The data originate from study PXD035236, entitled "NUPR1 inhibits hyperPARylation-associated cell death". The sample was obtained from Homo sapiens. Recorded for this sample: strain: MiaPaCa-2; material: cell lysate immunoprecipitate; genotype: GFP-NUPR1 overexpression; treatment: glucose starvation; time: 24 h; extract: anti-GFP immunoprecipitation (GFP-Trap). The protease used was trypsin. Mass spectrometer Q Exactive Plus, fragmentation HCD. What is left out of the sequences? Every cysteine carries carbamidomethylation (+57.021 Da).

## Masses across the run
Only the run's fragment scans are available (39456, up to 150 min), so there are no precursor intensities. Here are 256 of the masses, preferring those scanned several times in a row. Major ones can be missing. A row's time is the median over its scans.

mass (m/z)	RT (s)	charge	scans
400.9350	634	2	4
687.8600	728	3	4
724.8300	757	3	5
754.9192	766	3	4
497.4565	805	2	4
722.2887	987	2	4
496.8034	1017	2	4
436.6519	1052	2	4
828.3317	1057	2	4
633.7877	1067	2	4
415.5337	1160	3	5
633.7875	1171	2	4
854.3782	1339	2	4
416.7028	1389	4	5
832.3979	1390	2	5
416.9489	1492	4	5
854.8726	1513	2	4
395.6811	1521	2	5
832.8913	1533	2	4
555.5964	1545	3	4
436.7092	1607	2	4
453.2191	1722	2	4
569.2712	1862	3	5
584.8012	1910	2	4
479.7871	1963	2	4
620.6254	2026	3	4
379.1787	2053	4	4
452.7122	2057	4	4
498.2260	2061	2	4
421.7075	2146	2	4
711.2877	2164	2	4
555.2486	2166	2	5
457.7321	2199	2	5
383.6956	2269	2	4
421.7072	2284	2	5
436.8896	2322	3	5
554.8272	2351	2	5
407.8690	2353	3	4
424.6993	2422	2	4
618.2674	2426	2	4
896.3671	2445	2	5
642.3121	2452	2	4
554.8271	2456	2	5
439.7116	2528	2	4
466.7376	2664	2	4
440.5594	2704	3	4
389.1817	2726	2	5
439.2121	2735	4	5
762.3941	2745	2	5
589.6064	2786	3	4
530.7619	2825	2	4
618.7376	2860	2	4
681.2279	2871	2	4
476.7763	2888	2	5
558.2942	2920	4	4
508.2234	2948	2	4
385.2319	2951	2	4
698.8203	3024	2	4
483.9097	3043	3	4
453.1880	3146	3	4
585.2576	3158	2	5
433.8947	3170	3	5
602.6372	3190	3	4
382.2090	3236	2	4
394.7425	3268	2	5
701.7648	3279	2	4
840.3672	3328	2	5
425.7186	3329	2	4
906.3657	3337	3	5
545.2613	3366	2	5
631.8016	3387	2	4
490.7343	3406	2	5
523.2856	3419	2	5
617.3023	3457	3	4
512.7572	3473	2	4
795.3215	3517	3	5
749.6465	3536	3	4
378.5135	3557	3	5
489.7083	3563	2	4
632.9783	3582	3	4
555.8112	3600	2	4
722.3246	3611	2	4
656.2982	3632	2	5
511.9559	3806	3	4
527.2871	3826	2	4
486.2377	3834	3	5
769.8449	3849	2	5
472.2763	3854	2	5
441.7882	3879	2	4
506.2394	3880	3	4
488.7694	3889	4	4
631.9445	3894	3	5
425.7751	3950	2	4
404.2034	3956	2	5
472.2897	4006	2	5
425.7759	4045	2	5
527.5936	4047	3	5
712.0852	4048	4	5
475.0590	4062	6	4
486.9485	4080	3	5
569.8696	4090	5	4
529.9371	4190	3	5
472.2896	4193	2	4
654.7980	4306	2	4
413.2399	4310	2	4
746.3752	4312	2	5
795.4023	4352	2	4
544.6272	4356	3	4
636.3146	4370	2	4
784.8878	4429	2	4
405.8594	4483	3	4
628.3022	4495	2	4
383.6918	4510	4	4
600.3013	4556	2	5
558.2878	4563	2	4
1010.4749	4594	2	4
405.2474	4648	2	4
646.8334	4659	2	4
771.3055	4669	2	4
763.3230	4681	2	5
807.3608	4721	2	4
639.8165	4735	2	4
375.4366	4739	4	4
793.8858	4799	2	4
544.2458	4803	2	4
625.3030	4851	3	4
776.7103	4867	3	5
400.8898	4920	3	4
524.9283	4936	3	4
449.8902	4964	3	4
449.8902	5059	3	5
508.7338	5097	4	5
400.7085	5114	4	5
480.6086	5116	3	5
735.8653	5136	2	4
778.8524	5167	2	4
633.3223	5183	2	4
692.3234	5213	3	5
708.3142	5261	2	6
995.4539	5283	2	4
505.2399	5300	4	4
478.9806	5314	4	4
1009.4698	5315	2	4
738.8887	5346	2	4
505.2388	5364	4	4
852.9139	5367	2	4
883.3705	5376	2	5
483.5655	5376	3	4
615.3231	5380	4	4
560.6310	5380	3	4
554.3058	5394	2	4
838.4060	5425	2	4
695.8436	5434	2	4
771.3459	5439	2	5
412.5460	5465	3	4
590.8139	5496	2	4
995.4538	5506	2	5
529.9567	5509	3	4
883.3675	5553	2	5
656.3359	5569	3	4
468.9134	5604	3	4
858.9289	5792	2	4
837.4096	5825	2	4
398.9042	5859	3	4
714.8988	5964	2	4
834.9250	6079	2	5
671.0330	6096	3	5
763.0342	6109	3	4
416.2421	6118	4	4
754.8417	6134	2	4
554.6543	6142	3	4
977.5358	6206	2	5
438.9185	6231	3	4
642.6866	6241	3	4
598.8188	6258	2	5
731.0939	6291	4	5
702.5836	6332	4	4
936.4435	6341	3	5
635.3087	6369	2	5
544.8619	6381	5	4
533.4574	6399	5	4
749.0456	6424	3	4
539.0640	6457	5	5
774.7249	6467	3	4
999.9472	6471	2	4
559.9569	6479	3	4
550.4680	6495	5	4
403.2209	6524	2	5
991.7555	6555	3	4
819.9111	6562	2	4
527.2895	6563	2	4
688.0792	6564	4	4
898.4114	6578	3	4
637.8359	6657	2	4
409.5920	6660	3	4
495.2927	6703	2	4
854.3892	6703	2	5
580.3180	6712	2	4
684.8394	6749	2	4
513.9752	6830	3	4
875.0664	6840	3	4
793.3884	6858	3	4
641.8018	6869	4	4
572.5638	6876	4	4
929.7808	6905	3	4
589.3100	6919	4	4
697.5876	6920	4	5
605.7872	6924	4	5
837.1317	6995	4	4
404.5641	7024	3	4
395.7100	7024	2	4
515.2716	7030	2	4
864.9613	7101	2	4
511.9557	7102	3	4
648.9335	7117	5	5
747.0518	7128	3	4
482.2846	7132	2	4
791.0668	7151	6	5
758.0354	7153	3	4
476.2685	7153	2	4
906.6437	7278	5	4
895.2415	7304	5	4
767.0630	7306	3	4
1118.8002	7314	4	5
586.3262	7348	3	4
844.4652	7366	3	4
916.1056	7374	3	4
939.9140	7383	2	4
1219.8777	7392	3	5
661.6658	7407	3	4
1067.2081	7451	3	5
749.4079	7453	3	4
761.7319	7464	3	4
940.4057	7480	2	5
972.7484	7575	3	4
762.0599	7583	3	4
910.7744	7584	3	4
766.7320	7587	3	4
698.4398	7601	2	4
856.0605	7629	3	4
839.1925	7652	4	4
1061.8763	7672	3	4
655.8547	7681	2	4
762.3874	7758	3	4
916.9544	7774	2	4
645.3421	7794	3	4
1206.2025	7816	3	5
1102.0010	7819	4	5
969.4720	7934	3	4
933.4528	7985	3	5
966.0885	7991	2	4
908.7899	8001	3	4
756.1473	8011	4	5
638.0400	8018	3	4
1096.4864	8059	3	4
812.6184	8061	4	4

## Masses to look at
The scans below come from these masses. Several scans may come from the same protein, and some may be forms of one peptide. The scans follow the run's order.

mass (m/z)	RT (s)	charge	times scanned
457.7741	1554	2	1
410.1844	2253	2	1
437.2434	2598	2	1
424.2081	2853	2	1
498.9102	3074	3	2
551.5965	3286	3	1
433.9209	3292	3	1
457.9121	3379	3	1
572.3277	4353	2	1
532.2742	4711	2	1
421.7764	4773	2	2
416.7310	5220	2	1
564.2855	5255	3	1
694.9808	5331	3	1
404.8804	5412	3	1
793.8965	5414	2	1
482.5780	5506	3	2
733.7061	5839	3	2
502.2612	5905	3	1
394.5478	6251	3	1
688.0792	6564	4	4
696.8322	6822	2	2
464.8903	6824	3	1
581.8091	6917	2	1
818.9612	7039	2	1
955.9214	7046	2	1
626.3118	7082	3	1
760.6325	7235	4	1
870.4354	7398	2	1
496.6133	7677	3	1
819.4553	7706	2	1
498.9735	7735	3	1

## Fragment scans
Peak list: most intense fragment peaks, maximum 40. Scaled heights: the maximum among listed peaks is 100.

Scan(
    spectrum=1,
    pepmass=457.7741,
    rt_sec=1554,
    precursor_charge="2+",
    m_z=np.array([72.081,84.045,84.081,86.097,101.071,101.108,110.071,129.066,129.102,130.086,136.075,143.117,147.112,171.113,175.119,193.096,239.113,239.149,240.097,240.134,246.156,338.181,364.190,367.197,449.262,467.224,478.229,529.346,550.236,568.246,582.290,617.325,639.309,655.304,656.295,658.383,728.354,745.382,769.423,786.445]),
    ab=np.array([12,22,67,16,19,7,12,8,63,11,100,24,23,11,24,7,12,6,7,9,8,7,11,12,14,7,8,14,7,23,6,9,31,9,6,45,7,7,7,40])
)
Annotation: 175.119 (y1), 246.156 (y2), 529.346 (y5), 658.383 (y6), 786.445 (y7), 769.423 (y7-NH3), 239.149 (b2-H2O), 240.134 (b2-NH3), 101.108 (a1), 449.262 (p-NH3(2+)), 72.081 (imm(V)), 84.045 (imm(E-H2O)), 84.081 (imm(K-NH3)), 86.097 (imm(L/I)), 101.071 (imm(Q))
Candidate peptides:
- KQEALVAR 99%
From: Spectrin alpha chain, non-erythrocytic 1 (SPTAN1, Q13813)
Probable second peptide in the scan: THSQGGYGSQGYK (3+), giving 147.112 (y1), 239.113 (b2), 367.197 (y3), 568.246 (b6), 582.290 (y5), 639.309 (y6)

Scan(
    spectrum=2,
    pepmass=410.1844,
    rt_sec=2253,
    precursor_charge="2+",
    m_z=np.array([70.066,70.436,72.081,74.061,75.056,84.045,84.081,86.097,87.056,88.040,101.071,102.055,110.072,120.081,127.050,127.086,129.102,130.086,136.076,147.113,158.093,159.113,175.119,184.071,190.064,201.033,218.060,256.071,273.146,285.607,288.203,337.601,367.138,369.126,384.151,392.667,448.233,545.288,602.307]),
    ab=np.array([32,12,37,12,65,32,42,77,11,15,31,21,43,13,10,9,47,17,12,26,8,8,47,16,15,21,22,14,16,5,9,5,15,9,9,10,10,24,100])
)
Annotation: 175.119 (y1), 288.203 (y2), 448.233 (y3), 545.288 (y4), 273.146 (y4(2+)), 602.307 (y5), 218.060 (b2), 158.093 (y1-NH3), 190.064 (a2), 70.066 (imm(P)), 86.097 (imm(L/I))
Candidate peptides:
- GCGPCLR 99%
From: Thioredoxin-like protein 1 (TXNL1, O43396)

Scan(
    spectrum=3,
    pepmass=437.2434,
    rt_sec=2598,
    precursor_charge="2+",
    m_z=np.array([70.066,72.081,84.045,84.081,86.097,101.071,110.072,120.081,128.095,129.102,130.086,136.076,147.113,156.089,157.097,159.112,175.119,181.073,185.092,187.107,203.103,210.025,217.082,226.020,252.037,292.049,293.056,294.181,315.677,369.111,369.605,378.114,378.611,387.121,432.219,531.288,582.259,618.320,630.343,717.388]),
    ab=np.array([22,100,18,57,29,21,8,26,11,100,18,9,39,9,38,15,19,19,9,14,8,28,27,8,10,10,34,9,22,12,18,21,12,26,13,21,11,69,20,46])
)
Annotation: 175.119 (y1), 432.219 (y3), 531.288 (y4), 618.320 (y5), 717.388 (y6), 157.097 (b2), 129.102 (a2), 159.112 (int VS-CO), 187.107 (int VS), 72.081 (imm(V)), 84.045 (imm(E-H2O)), 101.071 (imm(Q))
Candidate peptides:
- GVVSVQER 99%
From: Uncharacterized protein KIAA1671 (KIAA1671, Q9BY89)

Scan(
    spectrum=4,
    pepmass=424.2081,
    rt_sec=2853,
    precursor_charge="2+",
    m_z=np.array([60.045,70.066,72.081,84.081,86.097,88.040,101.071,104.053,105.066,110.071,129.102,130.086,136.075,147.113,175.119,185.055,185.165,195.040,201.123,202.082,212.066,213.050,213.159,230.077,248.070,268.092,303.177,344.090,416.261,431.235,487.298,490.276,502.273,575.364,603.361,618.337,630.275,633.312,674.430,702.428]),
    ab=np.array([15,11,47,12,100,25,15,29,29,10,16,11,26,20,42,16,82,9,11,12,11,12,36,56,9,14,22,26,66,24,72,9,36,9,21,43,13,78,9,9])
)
Annotation: 175.119 (y1), 303.177 (y2), 416.261 (y3), 487.298 (y4), 618.337 (y5), 230.077 (b2), 212.066 (b2-H2O), 213.050 (b2-NH3), 344.090 (b3-NH3), 88.040 (a1), 202.082 (a2), 86.097 (imm(L/I)), 101.071 (imm(Q)), 104.053 (imm(M))
Candidate peptides:
- DNMALQR 99%
From: Stress-70 protein, mitochondrial (HSPA9, P38646)

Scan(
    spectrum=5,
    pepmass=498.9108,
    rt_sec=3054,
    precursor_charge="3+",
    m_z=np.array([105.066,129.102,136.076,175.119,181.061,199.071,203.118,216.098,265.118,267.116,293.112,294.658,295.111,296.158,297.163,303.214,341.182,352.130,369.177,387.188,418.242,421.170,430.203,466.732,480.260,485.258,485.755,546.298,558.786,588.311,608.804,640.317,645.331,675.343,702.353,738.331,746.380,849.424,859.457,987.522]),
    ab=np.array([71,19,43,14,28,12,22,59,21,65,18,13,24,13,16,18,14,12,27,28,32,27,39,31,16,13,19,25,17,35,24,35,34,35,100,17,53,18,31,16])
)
Annotation: 303.214 (y2), 418.242 (y3), 546.298 (y4), 675.343 (y5), 746.380 (y6), 859.457 (y7), 987.522 (y8), 558.786 (y9(2+)), 640.317 (y10(2+)), 216.098 (b2), 129.102 (y1-H2O), 485.258 (y8-H2O(2+)), 485.755 (y8-NH3(2+)), 199.071 (b2-NH3), 421.170 (int QYE), 136.076 (imm(Y))
Candidate peptides:
- SQYEQLAEQN(deam)RK 98%
From: Keratin, type I cytoskeletal 10 (KRT10, P13645) (or a close relative), a common contaminant

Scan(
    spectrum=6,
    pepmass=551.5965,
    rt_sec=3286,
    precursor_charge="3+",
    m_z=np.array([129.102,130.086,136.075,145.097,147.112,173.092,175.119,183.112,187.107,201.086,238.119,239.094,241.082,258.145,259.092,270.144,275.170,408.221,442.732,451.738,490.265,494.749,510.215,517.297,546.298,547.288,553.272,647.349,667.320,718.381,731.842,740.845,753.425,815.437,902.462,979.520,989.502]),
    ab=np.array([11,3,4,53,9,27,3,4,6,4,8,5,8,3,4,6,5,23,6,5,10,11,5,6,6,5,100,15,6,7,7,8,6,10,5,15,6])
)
Annotation: 147.112 (y1), 275.170 (y2), 517.297 (y4), 753.425 (y6), 979.520 (y8), 490.265 (y8(2+)), 547.288 (y9(2+)), 740.845 (y12(2+)), 173.092 (b2), 129.102 (y1-H2O), 130.086 (y1-NH3), 258.145 (y2-NH3), 667.320 (y11-H2O(2+)), 731.842 (y12-H2O(2+)), 145.097 (a2)
Candidate peptides:
- TAEEENPEHVEIQK 99%
From: U3 small nucleolar ribonucleoprotein protein MPP10 (MPHOSPH10, O00566)

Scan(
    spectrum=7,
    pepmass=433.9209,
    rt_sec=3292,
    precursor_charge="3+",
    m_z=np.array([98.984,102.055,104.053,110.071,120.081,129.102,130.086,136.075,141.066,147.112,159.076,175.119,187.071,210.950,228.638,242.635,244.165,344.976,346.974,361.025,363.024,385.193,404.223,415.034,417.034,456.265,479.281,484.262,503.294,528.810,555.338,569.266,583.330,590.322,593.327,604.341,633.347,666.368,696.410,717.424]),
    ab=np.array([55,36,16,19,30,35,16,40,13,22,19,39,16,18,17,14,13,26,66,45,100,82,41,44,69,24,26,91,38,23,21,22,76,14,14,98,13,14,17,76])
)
Annotation: 175.119 (y1), 404.223 (y3), 503.294 (y4), 604.341 (y5), 717.424 (y6), 385.193 (b3), 484.262 (b4), 242.635 (b4(2+)), 583.330 (b5), 696.410 (b6), 456.265 (a4), 555.338 (a5)
Candidate peptides:
- RNNVVITVTQR 99%
From: CD109 antigen (CD109, Q6YHK3)

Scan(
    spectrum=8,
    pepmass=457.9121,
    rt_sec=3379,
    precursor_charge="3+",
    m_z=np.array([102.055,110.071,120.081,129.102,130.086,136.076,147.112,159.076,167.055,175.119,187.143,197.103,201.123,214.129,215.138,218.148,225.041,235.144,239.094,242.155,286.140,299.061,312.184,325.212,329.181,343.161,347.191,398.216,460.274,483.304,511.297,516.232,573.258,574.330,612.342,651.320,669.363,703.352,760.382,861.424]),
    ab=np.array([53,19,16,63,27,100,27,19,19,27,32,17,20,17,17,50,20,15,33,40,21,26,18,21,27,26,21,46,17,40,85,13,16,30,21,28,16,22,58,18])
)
Annotation: 147.112 (y1), 218.148 (y2), 347.191 (y3), 460.274 (y4), 703.352 (y6), 760.382 (y7), 861.424 (y8), 214.129 (b2), 398.216 (b4), 511.297 (b5), 612.342 (b6), 669.363 (b7), 129.102 (y1-H2O), 130.086 (y1-NH3), 201.123 (y2-NH3), 329.181 (y3-H2O), 197.103 (b2-NH3), 483.304 (a5), 159.076 (int TG), 187.143 (int LT-CO), 215.138 (int LT), 102.055 (imm(E))
Candidate peptides:
- GRPSLTGENLEAK 99%
From: Uncharacterized protein KIAA1671 (KIAA1671, Q9BY89)

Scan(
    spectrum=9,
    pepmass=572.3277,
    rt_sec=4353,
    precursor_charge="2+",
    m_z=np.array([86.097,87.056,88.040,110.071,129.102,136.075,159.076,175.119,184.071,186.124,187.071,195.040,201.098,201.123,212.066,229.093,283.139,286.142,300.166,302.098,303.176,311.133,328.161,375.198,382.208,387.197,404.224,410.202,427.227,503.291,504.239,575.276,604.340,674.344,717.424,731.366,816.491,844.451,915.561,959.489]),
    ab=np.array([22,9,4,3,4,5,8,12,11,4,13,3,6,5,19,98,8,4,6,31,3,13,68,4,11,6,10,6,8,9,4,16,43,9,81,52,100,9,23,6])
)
Compared with scan 7, the neutral mass is about 156.10 Da lighter. Shared peaks include scan 7's y1, y3, y4, y5 and y6. Moved by the same mass: scan 7's b3 to 229.093 (b2 here), b4 to 328.161 (b3 here), b5 to 427.227 (b4 here).
Annotation: 175.119 (y1), 303.176 (y2), 404.224 (y3), 503.291 (y4), 604.340 (y5), 717.424 (y6), 816.491 (y7), 915.561 (y8), 229.093 (b2), 328.161 (b3), 427.227 (b4), 387.197 (y3-NH3), 212.066 (b2-NH3), 311.133 (b3-NH3), 410.202 (b4-NH3), 87.056 (a1), 201.098 (a2), 300.166 (a3), 201.123 (int TV), 86.097 (imm(L/I))
Candidate peptides:
- NNVVITVTQR 99%
From: CD109 antigen (CD109, Q6YHK3)

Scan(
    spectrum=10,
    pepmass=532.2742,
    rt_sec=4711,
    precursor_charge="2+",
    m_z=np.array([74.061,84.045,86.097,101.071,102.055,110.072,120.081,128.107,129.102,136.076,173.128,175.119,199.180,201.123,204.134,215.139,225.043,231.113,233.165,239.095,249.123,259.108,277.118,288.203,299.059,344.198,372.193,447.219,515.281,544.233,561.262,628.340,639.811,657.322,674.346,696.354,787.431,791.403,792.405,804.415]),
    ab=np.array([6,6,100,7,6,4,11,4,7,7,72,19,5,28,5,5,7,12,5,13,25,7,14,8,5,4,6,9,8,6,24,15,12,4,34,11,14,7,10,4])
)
Annotation: 204.134 (y2), 447.219 (y4), 561.262 (y5), 674.346 (y6), 787.431 (y7), 277.118 (b2), 129.102 (y1-H2O), 544.233 (y5-NH3), 657.322 (y6-NH3), 259.108 (b2-H2O), 372.193 (b3-H2O), 102.055 (a1), 249.123 (a2), 84.045 (imm(E-H2O)), 86.097 (imm(L/I)), 120.081 (imm(F))
Candidate peptides:
- EFILNNEGK 99%
From: Formin-like protein 2 (FMNL2, Q96PY5)

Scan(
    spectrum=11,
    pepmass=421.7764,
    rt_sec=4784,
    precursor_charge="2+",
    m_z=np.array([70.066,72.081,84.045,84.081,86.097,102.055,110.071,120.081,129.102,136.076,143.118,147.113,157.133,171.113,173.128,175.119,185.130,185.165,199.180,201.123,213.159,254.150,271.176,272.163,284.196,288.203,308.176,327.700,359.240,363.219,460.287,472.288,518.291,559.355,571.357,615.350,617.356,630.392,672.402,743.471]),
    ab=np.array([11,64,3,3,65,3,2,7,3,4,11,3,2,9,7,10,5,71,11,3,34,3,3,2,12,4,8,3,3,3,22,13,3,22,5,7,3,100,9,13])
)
Annotation: 175.119 (y1), 288.203 (y2), 359.240 (y3), 460.287 (y4), 559.355 (y5), 630.392 (y6), 743.471 (y7), 213.159 (b2), 284.196 (b3), 271.176 (y2-NH3), 185.165 (a2), 143.118 (int AV-CO), 157.133 (int LA-CO), 171.113 (int AV), 173.128 (int VT-CO), 185.130 (int LA), 201.123 (int VT), 72.081 (imm(V)), 86.097 (imm(L/I))
Candidate peptides:
- VLAVTAIR 99%
From: Trifunctional purine biosynthetic protein adenosine-3 (GART, P22102)

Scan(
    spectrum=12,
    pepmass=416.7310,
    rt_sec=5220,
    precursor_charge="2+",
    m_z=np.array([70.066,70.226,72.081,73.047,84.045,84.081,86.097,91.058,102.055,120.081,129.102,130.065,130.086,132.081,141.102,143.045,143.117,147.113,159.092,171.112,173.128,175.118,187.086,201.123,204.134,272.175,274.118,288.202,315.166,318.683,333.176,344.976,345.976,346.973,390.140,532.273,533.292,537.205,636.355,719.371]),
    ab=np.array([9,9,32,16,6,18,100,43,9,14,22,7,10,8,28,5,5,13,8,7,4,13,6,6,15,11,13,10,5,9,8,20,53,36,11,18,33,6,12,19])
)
Annotation: 147.113 (y1), 204.134 (y2), 333.176 (y3), 533.292 (y5), 719.371 (y6), 129.102 (y1-H2O), 130.086 (y1-NH3), 315.166 (y3-H2O), 272.175 (a2), 84.045 (imm(E-H2O)), 84.081 (imm(K-NH3)), 86.097 (imm(L/I)), 102.055 (imm(E)), 159.092 (imm(W))
Candidate peptides:
- IWSLEGK 99%
From: Ribosome biogenesis protein WDR12 (WDR12, Q9GZL7)

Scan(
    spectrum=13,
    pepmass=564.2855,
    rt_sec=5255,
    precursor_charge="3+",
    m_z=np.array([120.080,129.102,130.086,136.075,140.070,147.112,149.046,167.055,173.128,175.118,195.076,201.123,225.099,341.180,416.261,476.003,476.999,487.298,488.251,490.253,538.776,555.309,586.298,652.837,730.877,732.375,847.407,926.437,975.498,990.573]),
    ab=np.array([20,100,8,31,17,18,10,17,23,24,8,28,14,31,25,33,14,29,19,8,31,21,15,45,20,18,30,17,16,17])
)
Relative to scan 4, this peptide measures about 843.43 Da heavier. The peaks in common include that scan's y1, y3 and y4.
Annotation: 175.118 (y1), 416.261 (y3), 487.298 (y4), 732.375 (y6), 847.407 (y7), 975.498 (y8), 488.251 (y8(2+)), 538.776 (y9(2+)), 652.837 (y11(2+)), 730.877 (y13(2+))
Candidate peptides:
- ETGVDLTKDNMALQR 99%
From: Stress-70 protein, mitochondrial (HSPA9, P38646)

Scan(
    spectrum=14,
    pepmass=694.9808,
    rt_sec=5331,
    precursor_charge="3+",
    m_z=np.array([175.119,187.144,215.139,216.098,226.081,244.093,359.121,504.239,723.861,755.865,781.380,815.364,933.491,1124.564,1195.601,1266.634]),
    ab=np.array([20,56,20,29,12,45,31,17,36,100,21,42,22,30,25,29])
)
Annotation: 175.119 (y1), 1124.564 (y9), 1195.601 (y10), 1266.634 (y11), 755.865 (y13(2+)), 244.093 (b2), 359.121 (b3), 226.081 (b2-H2O), 216.098 (a2)
Candidate peptides:
- NEDVDPM(ox)AASAEYELEKR 90%
From: Neurabin-2 (PPP1R9B, Q96SB3)

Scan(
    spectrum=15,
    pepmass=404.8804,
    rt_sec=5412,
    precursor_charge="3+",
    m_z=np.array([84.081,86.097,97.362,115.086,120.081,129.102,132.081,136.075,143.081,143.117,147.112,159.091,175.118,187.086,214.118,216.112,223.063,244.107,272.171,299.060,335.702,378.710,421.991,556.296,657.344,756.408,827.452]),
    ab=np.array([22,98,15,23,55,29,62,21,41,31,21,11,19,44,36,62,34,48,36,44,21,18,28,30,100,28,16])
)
Annotation: 175.118 (y1), 272.171 (y2), 756.408 (y6), 378.710 (y6(2+)), 827.452 (y7), 244.107 (b2), 216.112 (a2), 115.086 (int AA-CO), 143.081 (int AA), 214.118 (int AAA), 120.081 (imm(F)), 159.091 (imm(W))
Candidate peptides:
- GWAAAVTFHPR 99%
From: Phosphoribosylformylglycinamidine synthase (PFAS, O15067)

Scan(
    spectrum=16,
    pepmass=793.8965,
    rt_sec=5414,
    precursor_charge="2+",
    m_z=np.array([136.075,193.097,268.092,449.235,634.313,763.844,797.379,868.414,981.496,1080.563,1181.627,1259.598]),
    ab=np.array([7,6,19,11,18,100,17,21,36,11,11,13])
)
Annotation: 449.235 (y5), 634.313 (y7), 797.379 (y8), 868.414 (y9), 981.496 (y10), 1080.563 (y11), 1181.627 (y12), 193.097 (a2), 136.075 (imm(Y))
Candidate peptides:
- GYNATVLAYGQTGSGK 90%
From: Chromosome-associated kinesin KIF4A (KIF4A, O95239) (or a close relative)

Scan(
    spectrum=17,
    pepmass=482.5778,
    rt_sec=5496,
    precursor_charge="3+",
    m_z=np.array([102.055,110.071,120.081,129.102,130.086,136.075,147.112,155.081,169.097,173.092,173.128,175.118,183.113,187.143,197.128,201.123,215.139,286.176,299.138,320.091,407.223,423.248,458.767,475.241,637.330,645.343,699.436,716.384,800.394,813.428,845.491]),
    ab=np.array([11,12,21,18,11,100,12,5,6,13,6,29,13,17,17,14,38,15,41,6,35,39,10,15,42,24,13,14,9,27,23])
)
Annotation: 175.118 (y1), 475.241 (y3), 645.343 (y5), 716.384 (y6), 813.428 (y7), 407.223 (y7(2+)), 637.330 (y11(2+)), 320.091 (b3), 169.097 (int PA), 173.128 (int VT-CO), 183.113 (int VT-H2O), 187.143 (int TL-CO), 197.128 (int TL-H2O), 201.123 (int VT), 215.139 (int TL), 110.071 (imm(H)), 136.075 (imm(Y))
Candidate peptides:
- GDM(ox)VTLPAGIYHR 99%
From: Acireductone dioxygenase (ADI1, Q9BV57)

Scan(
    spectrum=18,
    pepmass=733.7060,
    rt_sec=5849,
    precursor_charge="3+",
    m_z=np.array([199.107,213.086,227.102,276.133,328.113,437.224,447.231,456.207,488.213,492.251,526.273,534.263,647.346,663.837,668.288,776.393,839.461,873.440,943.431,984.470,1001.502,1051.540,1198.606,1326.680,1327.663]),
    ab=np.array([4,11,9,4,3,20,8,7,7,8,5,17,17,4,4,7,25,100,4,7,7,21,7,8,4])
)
Annotation: 447.231 (y5), 534.263 (y6), 647.346 (y7), 776.393 (y8), 873.440 (y9), 437.224 (y9(2+)), 1001.502 (y10), 839.461 (b9), 1051.540 (b11), 526.273 (b11(2+)), 1198.606 (b12), 663.837 (b13(2+)), 984.470 (y10-NH3), 492.251 (y10-H2O(2+)), 199.107 (int PE-CO), 213.086 (int DP), 227.102 (int PE), 276.133 (int FQ), 328.113 (int DPD), 456.207 (int PVGSD), 488.213 (int PDFQ)
Candidate peptides:
- VGVKPVGSDPDFQPELSGAGSR 90%
From: Thioredoxin-like protein 1 (TXNL1, O43396)

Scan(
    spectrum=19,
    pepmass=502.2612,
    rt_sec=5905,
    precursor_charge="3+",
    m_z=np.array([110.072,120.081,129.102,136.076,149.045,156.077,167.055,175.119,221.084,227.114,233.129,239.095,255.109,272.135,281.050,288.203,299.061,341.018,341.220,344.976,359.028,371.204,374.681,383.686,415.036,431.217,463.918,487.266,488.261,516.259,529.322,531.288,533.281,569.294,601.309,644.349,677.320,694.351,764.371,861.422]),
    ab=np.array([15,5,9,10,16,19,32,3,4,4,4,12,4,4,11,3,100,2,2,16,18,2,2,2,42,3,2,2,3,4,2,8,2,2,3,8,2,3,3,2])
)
Annotation: 156.077 (y1), 227.114 (y2), 487.266 (y4), 601.309 (y5), 764.371 (y6), 861.422 (y7), 431.217 (y7(2+)), 463.918 (y11(3+)), 272.135 (b2), 516.259 (b4), 644.349 (b5), 371.204 (b6(2+)), 255.109 (b2-NH3), 488.261 (a4), 529.322 (int RPFK), 110.072 (imm(H)), 120.081 (imm(F)), 136.076 (imm(Y))
Candidate peptides:
- DRPFKPYNFLAH 99%
From: Phenylalanine--tRNA ligase alpha subunit (FARSA, Q9Y285)

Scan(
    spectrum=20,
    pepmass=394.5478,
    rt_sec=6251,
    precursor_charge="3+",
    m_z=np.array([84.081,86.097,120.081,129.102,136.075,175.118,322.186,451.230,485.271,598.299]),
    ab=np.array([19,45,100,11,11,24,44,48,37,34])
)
Annotation: 175.118 (y1), 322.186 (y2), 451.230 (y3), 598.299 (y4), 485.271 (b4), 84.081 (imm(K-NH3)), 86.097 (imm(L/I)), 120.081 (imm(F))
Candidate peptides:
- KLQDVFEFR 99%
From: Bromodomain-containing protein 2 (BRD2, P25440)

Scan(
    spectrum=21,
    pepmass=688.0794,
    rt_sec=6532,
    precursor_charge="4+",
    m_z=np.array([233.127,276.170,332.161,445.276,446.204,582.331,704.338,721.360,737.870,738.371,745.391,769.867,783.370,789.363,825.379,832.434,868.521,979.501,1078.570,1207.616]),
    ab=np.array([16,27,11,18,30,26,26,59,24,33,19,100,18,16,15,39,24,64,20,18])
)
Annotation: 445.276 (y4), 582.331 (y5), 745.391 (y6), 832.434 (y7), 979.501 (y8), 1078.570 (y9), 1207.616 (y10), 769.867 (y13(2+)), 825.379 (y21(3+)), 276.170 (b2), 721.360 (b6), 737.870 (y13-CH4SO(2+)), 704.338 (b6-NH3), 332.161 (int PAY), 446.204 (int PAYN), 738.371 (y13-CH4SO(2+) M+1)
Candidate peptides:
- FKPAYNPYTEPSM(ox)EVFSYHQGLK 90%
From: Phenylalanine--tRNA ligase alpha subunit (FARSA, Q9Y285)

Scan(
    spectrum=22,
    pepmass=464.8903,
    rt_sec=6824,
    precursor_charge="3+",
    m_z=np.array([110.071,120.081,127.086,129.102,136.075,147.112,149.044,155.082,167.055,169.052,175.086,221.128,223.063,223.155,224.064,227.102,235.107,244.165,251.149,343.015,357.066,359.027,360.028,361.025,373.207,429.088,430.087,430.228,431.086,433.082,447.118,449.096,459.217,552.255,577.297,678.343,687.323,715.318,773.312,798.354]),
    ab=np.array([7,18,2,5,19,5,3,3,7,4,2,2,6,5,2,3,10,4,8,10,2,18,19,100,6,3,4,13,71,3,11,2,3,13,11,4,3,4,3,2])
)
Annotation: 147.112 (y1), 373.207 (y3), 430.228 (y4), 577.297 (y5), 678.343 (y6), 251.149 (b2), 552.255 (b4), 715.318 (b5), 129.102 (y1-H2O), 798.354 (b6-H2O), 223.155 (a2), 687.323 (a5), 459.217 (p-NH3(3+)), 110.071 (imm(H)), 120.081 (imm(F)), 136.075 (imm(Y))
Candidate peptides:
- HLWDYTFGPEK 99%
From: Actin-related protein 2 (ACTR2, P61160)

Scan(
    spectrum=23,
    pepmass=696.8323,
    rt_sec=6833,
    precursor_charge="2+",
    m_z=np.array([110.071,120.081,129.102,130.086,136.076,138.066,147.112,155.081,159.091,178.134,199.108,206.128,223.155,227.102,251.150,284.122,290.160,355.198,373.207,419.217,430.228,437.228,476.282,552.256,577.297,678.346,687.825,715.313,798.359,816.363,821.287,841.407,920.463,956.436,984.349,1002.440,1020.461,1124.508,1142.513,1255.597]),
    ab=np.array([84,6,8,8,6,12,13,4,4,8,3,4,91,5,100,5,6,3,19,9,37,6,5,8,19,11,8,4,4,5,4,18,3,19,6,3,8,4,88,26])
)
Same neutral mass as scan 22, at another charge and at about the same time. Recurring here: that scan's b2, b4, b5, y1, y3, y4, y5 and y6.
Annotation: 147.112 (y1), 373.207 (y3), 430.228 (y4), 577.297 (y5), 678.346 (y6), 841.407 (y7), 956.436 (y8), 1142.513 (y9), 1255.597 (y10), 251.150 (b2), 437.228 (b3), 552.256 (b4), 715.313 (b5), 816.363 (b6), 1020.461 (b8), 129.102 (y1-H2O), 130.086 (y1-NH3), 355.198 (y3-H2O), 1124.508 (y9-H2O), 419.217 (b3-H2O), 798.359 (b6-H2O), 1002.440 (b8-H2O), 223.155 (a2), 687.825 (p-H2O(2+)), 155.081 (int GP), 199.108 (int PE-CO), 227.102 (int PE), 284.122 (int GPE), 110.071 (imm(H)), 120.081 (imm(F)), 136.076 (imm(Y)), 159.091 (imm(W))
Candidate peptides:
- HLWDYTFGPEK 99%
From: Actin-related protein 2 (ACTR2, P61160)

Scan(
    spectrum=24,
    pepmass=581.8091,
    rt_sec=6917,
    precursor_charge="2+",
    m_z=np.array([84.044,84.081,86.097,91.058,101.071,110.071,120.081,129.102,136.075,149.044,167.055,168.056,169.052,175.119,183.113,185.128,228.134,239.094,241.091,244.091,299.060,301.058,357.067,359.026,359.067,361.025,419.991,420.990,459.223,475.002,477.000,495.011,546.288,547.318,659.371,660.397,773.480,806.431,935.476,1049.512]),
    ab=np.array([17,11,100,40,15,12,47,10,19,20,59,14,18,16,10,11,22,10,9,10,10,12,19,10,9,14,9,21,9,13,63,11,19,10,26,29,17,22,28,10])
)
Annotation: 175.119 (y1), 546.288 (y4), 659.371 (y5), 806.431 (y6), 935.476 (y7), 1049.512 (y8), 228.134 (b2), 84.044 (imm(E-H2O)), 86.097 (imm(L/I)), 120.081 (imm(F))
Candidate peptides:
- LNEFLELER 99%
From: Cytospin-B (SPECC1, Q5M775)

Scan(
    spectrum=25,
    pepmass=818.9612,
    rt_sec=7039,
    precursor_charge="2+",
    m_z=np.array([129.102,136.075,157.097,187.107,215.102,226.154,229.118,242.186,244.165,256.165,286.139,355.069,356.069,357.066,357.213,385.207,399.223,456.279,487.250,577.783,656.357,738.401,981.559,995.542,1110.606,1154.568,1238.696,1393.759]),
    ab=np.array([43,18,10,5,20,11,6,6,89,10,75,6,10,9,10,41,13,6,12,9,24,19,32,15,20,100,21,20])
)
Annotation: 244.165 (y2), 981.559 (y9), 1110.606 (y10), 1238.696 (y11), 215.102 (b2), 286.139 (b3), 399.223 (b4), 656.357 (b6), 1393.759 (b13), 129.102 (y1-H2O), 226.154 (y2-H2O), 187.107 (a2), 242.186 (int IK)
Candidate peptides:
- DVAIKEPLVDVVDPK 90%
From: Protein arginine N-methyltransferase 1 (PRMT1, Q99873)

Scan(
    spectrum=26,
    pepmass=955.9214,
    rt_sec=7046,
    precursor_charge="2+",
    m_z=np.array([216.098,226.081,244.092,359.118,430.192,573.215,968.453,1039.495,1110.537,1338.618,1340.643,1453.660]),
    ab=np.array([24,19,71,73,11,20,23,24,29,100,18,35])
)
Annotation: 968.453 (y8), 1039.495 (y9), 1110.537 (y10), 1338.618 (y12), 1453.660 (y13), 244.092 (b2), 359.118 (b3), 573.215 (b5), 226.081 (b2-H2O), 216.098 (a2)
Candidate peptides:
- NEDVDPMAASAEYELEK 90%
From: Neurabin-2 (PPP1R9B, Q96SB3)

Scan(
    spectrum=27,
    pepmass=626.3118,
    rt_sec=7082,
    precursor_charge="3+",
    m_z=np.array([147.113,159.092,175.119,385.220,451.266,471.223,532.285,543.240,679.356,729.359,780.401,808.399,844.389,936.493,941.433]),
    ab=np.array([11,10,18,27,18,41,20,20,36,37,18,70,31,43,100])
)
Annotation: 175.119 (y1), 451.266 (y3), 729.359 (y5), 844.389 (y6), 941.433 (y7), 471.223 (y7(2+)), 385.220 (b3), 532.285 (b4), 679.356 (b5), 808.399 (b6), 936.493 (b7), 780.401 (a6)
Candidate peptides:
- RLDFFEKPDYDYLR 99%
From: Casein kinase I isoform gamma-2 (CSNK1G2, P78368) (or a close relative)

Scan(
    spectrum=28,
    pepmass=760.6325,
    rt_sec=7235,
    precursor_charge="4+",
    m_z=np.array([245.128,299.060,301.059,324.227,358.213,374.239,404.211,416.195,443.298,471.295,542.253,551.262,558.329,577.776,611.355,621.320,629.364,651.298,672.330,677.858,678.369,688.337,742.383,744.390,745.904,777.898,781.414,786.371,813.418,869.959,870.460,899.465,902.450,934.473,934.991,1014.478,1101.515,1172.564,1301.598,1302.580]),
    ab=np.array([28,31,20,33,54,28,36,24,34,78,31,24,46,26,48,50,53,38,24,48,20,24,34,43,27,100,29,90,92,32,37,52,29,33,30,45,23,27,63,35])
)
Annotation: 374.239 (y4), 621.320 (y12(2+)), 677.858 (y13(2+)), 742.383 (y14(2+)), 777.898 (y15(2+)), 813.418 (y16(2+)), 869.959 (y17(2+)), 934.473 (y18(2+)), 672.330 (b6), 786.371 (b8), 899.465 (b9), 1014.478 (b10), 1101.515 (b11), 551.262 (b11(2+)), 1172.564 (b12), 1301.598 (b13), 651.298 (b13(2+)), 745.904 (y15-CH4SO(2+)), 781.414 (y16-CH4SO(2+)), 542.253 (b11-H2O(2+)), 577.776 (b12-H2O(2+)), 870.460 (y17(2+) M+1)
Candidate peptides:
- RLEASDGGLDSAELAAELGM(ox)EHQAVVGAVK 90%
From: Phenylalanine--tRNA ligase alpha subunit (FARSA, Q9Y285)

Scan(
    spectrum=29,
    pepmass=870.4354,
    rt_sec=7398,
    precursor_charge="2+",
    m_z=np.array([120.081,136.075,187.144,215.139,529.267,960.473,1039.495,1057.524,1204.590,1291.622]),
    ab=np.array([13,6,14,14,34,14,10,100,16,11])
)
Annotation: 960.473 (y9), 1057.524 (y10), 529.267 (y10(2+)), 1204.590 (y11), 1291.622 (y12), 215.139 (b2), 187.144 (a2), 120.081 (imm(F))
Candidate peptides:
- TLSFSFPPNTVTGSER 90%
From: CD109 antigen (CD109, Q6YHK3)

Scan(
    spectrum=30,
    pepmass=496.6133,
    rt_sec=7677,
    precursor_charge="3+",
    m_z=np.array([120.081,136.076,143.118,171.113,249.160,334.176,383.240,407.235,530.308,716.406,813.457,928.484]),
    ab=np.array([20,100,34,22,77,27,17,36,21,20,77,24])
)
Annotation: 383.240 (y3), 530.308 (y4), 716.406 (y6), 813.457 (y7), 407.235 (y7(2+)), 928.484 (y8), 334.176 (b3), 249.160 (a2), 143.118 (int GL-CO), 171.113 (int GL), 120.081 (imm(F)), 136.076 (imm(Y))
Candidate peptides:
- LYGLLDPSVFHVK 98%
From: Nucleolar complex protein 4 homolog (NOC4L, Q9BVI4)

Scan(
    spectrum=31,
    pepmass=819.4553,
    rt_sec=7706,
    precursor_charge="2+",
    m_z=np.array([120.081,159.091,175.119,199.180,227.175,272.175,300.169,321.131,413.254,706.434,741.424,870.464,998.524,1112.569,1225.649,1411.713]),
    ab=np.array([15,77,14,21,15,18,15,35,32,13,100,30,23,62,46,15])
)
Annotation: 175.119 (y1), 741.424 (y6), 870.464 (y7), 998.524 (y8), 1112.569 (y9), 1225.649 (y10), 227.175 (b2), 413.254 (b3), 199.180 (a2), 272.175 (int LW-CO), 300.169 (int LW), 159.091 (imm(W))
Candidate peptides:
- ILWLNQEPEIQVR 99%
From: Constitutive coactivator of peroxisome proliferator-activated receptor gamma (FAM120B, Q96EK7)

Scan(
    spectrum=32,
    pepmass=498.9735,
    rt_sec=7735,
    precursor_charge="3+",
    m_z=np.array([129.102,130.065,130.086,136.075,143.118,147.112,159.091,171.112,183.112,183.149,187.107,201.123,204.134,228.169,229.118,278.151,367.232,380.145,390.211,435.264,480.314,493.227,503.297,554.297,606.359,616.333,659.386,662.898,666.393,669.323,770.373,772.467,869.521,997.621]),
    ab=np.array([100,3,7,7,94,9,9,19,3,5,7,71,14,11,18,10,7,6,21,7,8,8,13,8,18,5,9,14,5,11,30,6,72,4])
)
Annotation: 147.112 (y1), 204.134 (y2), 390.211 (y3), 503.297 (y4), 659.386 (y6), 772.467 (y7), 869.521 (y8), 435.264 (y8(2+)), 997.621 (y9), 606.359 (y11(2+)), 662.898 (y12(2+)), 171.112 (b2), 129.102 (y1-H2O), 130.086 (y1-NH3), 187.107 (y2-NH3), 666.393 (b13-NH3(2+)), 143.118 (a2), 201.123 (int ID-CO), 228.169 (int VK), 229.118 (int ID), 367.232 (int PLGV), 480.314 (int PLGVI), 159.091 (imm(W))
Candidate peptides:
- GLIDVKPLGVIWGK 99%
From: Ubiquitin-like domain-containing CTD phosphatase 1 (UBLCP1, Q8WVY7)

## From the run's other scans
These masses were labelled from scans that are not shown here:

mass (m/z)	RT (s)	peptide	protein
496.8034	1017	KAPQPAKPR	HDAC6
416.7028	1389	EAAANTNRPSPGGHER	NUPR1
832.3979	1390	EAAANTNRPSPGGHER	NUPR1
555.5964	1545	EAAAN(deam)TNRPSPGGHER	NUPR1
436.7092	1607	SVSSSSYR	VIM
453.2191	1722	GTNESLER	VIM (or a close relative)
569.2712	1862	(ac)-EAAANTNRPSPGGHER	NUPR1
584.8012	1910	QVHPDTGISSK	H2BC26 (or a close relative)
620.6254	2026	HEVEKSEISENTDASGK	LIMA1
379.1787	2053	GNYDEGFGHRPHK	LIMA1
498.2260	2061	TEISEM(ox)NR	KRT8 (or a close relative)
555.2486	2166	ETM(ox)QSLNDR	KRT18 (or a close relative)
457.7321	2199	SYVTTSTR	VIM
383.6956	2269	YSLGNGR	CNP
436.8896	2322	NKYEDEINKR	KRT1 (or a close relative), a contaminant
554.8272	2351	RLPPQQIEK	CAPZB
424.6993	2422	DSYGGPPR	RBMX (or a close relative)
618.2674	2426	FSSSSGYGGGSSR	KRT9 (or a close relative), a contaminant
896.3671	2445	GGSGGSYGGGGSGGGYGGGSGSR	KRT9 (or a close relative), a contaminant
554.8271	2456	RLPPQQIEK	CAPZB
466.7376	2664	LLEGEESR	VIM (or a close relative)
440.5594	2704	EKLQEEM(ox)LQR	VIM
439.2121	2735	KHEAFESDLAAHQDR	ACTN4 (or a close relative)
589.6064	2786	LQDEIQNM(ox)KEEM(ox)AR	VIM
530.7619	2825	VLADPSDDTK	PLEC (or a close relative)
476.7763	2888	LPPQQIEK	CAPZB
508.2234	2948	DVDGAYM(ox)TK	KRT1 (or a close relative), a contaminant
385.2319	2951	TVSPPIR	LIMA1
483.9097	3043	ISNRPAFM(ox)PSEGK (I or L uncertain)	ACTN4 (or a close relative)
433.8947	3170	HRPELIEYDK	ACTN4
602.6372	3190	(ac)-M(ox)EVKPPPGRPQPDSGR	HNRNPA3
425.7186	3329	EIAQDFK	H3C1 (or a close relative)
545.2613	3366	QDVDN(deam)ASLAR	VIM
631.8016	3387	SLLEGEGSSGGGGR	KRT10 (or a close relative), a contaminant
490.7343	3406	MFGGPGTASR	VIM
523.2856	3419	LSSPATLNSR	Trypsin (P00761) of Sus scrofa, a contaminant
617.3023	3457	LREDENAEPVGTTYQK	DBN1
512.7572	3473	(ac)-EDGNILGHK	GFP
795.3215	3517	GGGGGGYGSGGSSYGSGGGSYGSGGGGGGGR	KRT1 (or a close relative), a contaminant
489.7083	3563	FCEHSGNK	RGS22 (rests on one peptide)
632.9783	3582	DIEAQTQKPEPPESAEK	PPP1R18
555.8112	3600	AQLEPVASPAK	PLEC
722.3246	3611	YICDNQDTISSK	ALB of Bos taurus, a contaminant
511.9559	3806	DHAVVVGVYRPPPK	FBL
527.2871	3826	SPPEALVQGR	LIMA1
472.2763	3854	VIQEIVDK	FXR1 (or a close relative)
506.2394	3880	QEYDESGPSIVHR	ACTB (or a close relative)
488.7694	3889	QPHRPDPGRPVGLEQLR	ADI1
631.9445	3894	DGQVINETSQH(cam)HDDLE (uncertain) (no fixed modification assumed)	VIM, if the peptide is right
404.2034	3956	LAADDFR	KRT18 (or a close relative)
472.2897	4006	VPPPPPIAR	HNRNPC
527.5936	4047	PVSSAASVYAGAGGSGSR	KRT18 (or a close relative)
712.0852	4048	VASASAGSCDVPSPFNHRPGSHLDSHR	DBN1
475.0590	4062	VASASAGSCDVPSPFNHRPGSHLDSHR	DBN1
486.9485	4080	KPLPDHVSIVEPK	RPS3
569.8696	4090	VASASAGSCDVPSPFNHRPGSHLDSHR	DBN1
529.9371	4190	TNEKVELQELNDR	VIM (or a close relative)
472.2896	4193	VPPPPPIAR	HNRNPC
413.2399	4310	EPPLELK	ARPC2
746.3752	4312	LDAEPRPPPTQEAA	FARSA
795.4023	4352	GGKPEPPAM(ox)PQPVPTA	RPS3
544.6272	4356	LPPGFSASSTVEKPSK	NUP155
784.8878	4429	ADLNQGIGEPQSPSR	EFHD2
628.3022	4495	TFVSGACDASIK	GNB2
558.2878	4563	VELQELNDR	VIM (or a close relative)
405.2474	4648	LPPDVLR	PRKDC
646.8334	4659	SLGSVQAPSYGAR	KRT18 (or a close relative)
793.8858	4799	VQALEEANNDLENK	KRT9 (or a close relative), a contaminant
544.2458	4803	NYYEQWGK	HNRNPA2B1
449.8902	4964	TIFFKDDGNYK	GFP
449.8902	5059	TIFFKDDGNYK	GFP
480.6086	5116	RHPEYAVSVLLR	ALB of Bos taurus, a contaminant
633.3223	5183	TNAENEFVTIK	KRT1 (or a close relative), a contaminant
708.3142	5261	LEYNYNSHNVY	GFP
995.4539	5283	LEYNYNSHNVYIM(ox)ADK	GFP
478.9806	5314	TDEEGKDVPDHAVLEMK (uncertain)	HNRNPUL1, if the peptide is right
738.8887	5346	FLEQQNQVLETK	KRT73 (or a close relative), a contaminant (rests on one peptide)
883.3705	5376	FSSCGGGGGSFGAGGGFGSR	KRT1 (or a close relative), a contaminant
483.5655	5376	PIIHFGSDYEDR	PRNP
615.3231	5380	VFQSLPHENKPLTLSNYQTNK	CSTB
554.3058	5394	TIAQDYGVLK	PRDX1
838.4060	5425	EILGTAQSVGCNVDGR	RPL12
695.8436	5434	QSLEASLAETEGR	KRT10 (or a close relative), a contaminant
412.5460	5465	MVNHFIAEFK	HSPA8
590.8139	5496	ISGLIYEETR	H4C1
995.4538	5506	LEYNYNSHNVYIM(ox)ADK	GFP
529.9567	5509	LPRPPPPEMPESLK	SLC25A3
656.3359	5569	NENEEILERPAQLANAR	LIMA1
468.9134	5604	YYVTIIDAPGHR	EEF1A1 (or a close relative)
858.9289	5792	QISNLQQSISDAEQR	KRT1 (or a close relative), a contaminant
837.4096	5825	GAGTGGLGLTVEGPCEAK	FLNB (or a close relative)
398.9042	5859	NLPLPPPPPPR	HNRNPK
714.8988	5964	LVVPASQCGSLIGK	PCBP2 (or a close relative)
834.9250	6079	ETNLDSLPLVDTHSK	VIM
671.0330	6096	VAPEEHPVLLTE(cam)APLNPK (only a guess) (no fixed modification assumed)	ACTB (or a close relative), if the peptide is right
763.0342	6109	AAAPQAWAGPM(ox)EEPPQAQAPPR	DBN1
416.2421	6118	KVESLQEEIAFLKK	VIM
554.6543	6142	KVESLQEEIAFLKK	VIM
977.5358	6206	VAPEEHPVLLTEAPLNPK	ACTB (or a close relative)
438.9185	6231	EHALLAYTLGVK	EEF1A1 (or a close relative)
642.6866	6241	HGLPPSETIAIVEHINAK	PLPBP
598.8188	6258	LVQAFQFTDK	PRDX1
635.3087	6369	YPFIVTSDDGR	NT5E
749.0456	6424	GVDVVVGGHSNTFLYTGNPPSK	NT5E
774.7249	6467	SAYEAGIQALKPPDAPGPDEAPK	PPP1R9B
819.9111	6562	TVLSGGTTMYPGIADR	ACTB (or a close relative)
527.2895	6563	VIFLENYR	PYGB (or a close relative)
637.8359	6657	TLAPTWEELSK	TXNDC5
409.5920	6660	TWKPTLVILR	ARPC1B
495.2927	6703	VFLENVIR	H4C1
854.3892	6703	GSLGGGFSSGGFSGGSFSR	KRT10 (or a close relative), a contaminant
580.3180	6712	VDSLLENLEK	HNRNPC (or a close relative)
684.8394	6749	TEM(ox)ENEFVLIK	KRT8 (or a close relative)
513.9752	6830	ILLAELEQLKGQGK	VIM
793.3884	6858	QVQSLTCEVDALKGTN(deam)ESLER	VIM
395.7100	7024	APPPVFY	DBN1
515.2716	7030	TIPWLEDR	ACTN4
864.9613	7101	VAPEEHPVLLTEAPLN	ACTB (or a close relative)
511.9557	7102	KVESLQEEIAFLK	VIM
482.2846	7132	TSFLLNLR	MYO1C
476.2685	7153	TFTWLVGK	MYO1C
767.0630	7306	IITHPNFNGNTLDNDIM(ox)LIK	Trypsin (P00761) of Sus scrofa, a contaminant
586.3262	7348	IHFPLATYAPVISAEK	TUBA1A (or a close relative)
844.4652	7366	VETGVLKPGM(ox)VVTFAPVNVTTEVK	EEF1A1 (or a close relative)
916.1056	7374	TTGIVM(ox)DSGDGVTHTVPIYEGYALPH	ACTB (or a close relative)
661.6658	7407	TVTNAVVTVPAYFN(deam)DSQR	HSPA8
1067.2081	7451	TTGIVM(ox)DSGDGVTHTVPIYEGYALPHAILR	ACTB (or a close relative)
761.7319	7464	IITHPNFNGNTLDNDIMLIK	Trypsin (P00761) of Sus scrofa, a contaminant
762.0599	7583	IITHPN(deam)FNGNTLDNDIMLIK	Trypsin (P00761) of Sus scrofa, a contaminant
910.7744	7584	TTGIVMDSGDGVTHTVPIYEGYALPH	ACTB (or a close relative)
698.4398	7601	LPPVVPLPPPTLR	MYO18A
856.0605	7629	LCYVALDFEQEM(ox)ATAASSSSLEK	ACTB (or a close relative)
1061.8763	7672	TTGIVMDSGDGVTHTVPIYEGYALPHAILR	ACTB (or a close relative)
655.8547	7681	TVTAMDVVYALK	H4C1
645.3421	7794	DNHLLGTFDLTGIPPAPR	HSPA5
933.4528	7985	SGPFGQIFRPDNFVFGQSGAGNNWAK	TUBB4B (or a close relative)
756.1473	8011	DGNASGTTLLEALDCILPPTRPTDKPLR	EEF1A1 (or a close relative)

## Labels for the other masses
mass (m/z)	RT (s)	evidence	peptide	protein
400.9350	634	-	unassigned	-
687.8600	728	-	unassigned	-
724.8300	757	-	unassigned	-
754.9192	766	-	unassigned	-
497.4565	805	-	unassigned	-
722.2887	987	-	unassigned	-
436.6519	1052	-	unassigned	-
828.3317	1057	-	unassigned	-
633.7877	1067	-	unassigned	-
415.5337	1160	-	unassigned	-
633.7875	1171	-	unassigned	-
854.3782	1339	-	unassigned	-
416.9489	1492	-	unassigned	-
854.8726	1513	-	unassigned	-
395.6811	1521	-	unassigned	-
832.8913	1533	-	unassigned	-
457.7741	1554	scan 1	KQEALVAR	SPTAN1
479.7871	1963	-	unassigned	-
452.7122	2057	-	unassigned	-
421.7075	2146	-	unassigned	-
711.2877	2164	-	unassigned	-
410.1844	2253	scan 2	GCGPCLR	TXNL1
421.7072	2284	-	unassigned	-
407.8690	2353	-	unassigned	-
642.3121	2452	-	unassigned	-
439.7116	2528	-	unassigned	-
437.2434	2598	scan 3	GVVSVQER	KIAA1671
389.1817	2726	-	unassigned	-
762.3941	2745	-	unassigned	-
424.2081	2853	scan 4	DNMALQR	HSPA9
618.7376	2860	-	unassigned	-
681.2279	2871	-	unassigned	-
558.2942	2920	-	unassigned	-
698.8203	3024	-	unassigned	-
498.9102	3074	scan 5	SQYEQLAEQN(deam)RK	KRT10 (or a close relative), a contaminant
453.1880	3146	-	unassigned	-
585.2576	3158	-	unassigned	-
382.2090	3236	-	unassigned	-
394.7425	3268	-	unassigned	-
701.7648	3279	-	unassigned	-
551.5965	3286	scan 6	TAEEENPEHVEIQK	MPHOSPH10
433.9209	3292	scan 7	RNNVVITVTQR	CD109
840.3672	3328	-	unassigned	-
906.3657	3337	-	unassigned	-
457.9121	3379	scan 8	GRPSLTGENLEAK	KIAA1671
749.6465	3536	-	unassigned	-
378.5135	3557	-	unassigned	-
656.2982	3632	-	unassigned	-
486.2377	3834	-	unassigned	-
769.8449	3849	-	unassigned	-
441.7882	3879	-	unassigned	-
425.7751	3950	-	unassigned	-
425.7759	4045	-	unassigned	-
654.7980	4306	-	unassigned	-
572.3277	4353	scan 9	NNVVITVTQR	CD109
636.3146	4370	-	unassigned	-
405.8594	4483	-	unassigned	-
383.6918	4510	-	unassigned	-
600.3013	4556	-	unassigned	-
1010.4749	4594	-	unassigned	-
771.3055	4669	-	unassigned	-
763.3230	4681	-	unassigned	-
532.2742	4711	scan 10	EFILNNEGK	FMNL2
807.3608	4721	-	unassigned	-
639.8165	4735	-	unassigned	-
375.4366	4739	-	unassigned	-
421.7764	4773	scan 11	VLAVTAIR	GART
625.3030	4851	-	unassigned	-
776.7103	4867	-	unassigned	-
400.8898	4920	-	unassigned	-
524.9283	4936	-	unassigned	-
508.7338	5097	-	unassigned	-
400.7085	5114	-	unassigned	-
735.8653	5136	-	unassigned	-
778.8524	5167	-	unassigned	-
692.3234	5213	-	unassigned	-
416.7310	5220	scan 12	IWSLEGK	WDR12
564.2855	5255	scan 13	ETGVDLTKDNMALQR	HSPA9
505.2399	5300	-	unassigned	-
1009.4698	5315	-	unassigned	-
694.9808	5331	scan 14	NEDVDPM(ox)AASAEYELEKR	PPP1R9B
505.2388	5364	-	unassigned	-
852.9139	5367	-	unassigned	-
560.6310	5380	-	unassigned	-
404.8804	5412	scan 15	GWAAAVTFHPR	PFAS
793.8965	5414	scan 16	GYNATVLAYGQTGSGK	KIF4A (or a close relative)
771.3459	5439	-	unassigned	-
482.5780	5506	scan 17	GDM(ox)VTLPAGIYHR	ADI1
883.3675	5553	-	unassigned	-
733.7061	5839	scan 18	VGVKPVGSDPDFQPELSGAGSR	TXNL1
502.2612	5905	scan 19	DRPFKPYNFLAH	FARSA
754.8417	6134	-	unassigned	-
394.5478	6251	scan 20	KLQDVFEFR	BRD2
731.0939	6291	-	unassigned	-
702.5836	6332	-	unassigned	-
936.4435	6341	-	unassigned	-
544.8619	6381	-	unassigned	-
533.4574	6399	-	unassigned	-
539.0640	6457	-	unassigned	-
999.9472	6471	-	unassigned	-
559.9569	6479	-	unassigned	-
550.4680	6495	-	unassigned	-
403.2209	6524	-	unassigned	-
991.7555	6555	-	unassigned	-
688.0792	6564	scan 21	FKPAYNPYTEPSM(ox)EVFSYHQGLK	FARSA
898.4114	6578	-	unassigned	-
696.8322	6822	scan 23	HLWDYTFGPEK	ACTR2
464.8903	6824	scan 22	HLWDYTFGPEK	ACTR2
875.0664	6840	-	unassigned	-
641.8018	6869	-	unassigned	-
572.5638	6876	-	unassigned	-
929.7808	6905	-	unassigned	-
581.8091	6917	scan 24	LNEFLELER	SPECC1
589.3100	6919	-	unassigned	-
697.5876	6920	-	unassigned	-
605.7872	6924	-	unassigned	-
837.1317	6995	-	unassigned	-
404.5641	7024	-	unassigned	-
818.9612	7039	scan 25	DVAIKEPLVDVVDPK	PRMT1
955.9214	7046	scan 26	NEDVDPMAASAEYELEK	PPP1R9B
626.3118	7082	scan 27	RLDFFEKPDYDYLR	CSNK1G2 (or a close relative)
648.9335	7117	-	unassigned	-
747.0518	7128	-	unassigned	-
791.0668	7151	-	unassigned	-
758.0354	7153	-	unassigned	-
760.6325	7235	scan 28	RLEASDGGLDSAELAAELGM(ox)EHQAVVGAVK	FARSA
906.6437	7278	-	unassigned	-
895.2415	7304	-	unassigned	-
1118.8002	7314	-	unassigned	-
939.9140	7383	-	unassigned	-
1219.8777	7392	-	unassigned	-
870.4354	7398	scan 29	TLSFSFPPNTVTGSER	CD109
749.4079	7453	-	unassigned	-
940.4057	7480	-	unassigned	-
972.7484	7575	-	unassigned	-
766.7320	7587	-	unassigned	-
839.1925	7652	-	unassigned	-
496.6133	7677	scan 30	LYGLLDPSVFHVK	NOC4L
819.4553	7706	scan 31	ILWLNQEPEIQVR	FAM120B
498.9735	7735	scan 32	GLIDVKPLGVIWGK	UBLCP1
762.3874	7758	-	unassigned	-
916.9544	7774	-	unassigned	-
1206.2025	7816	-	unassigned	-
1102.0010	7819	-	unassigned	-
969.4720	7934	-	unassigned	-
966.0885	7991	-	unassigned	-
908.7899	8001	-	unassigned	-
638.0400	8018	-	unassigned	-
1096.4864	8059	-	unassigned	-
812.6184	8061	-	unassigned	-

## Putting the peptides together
- Scans 2 and 18: 2 peptides of Thioredoxin-like protein 1 (TXNL1, O43396). These scans cover residues 2-23 and 33-39 of its 289 residues.
- Scans 3 and 8: 2 peptides of Uncharacterized protein KIAA1671 (KIAA1671, Q9BY89). These scans cover residues 475-482 and 1438-1450 of its 1806 residues.
- Scans 4 and 13: 2 peptides of Stress-70 protein, mitochondrial (HSPA9, P38646). These scans cover residues 293-307 of its 679 residues.
- Scans 7, 9 and 29: 3 peptides of CD109 antigen (CD109, Q6YHK3). These scans cover residues 386-396 and 879-894 of its 1445 residues.
- Scans 14 and 26: 2 peptides of Neurabin-2 (PPP1R9B, Q96SB3). These scans cover residues 471-488 of its 817 residues.
- Scans 19, 21 and 28: 3 peptides of Phenylalanine--tRNA ligase alpha subunit (FARSA, Q9Y285). These scans cover residues 13-42, 204-215 and 405-427 of its 508 residues.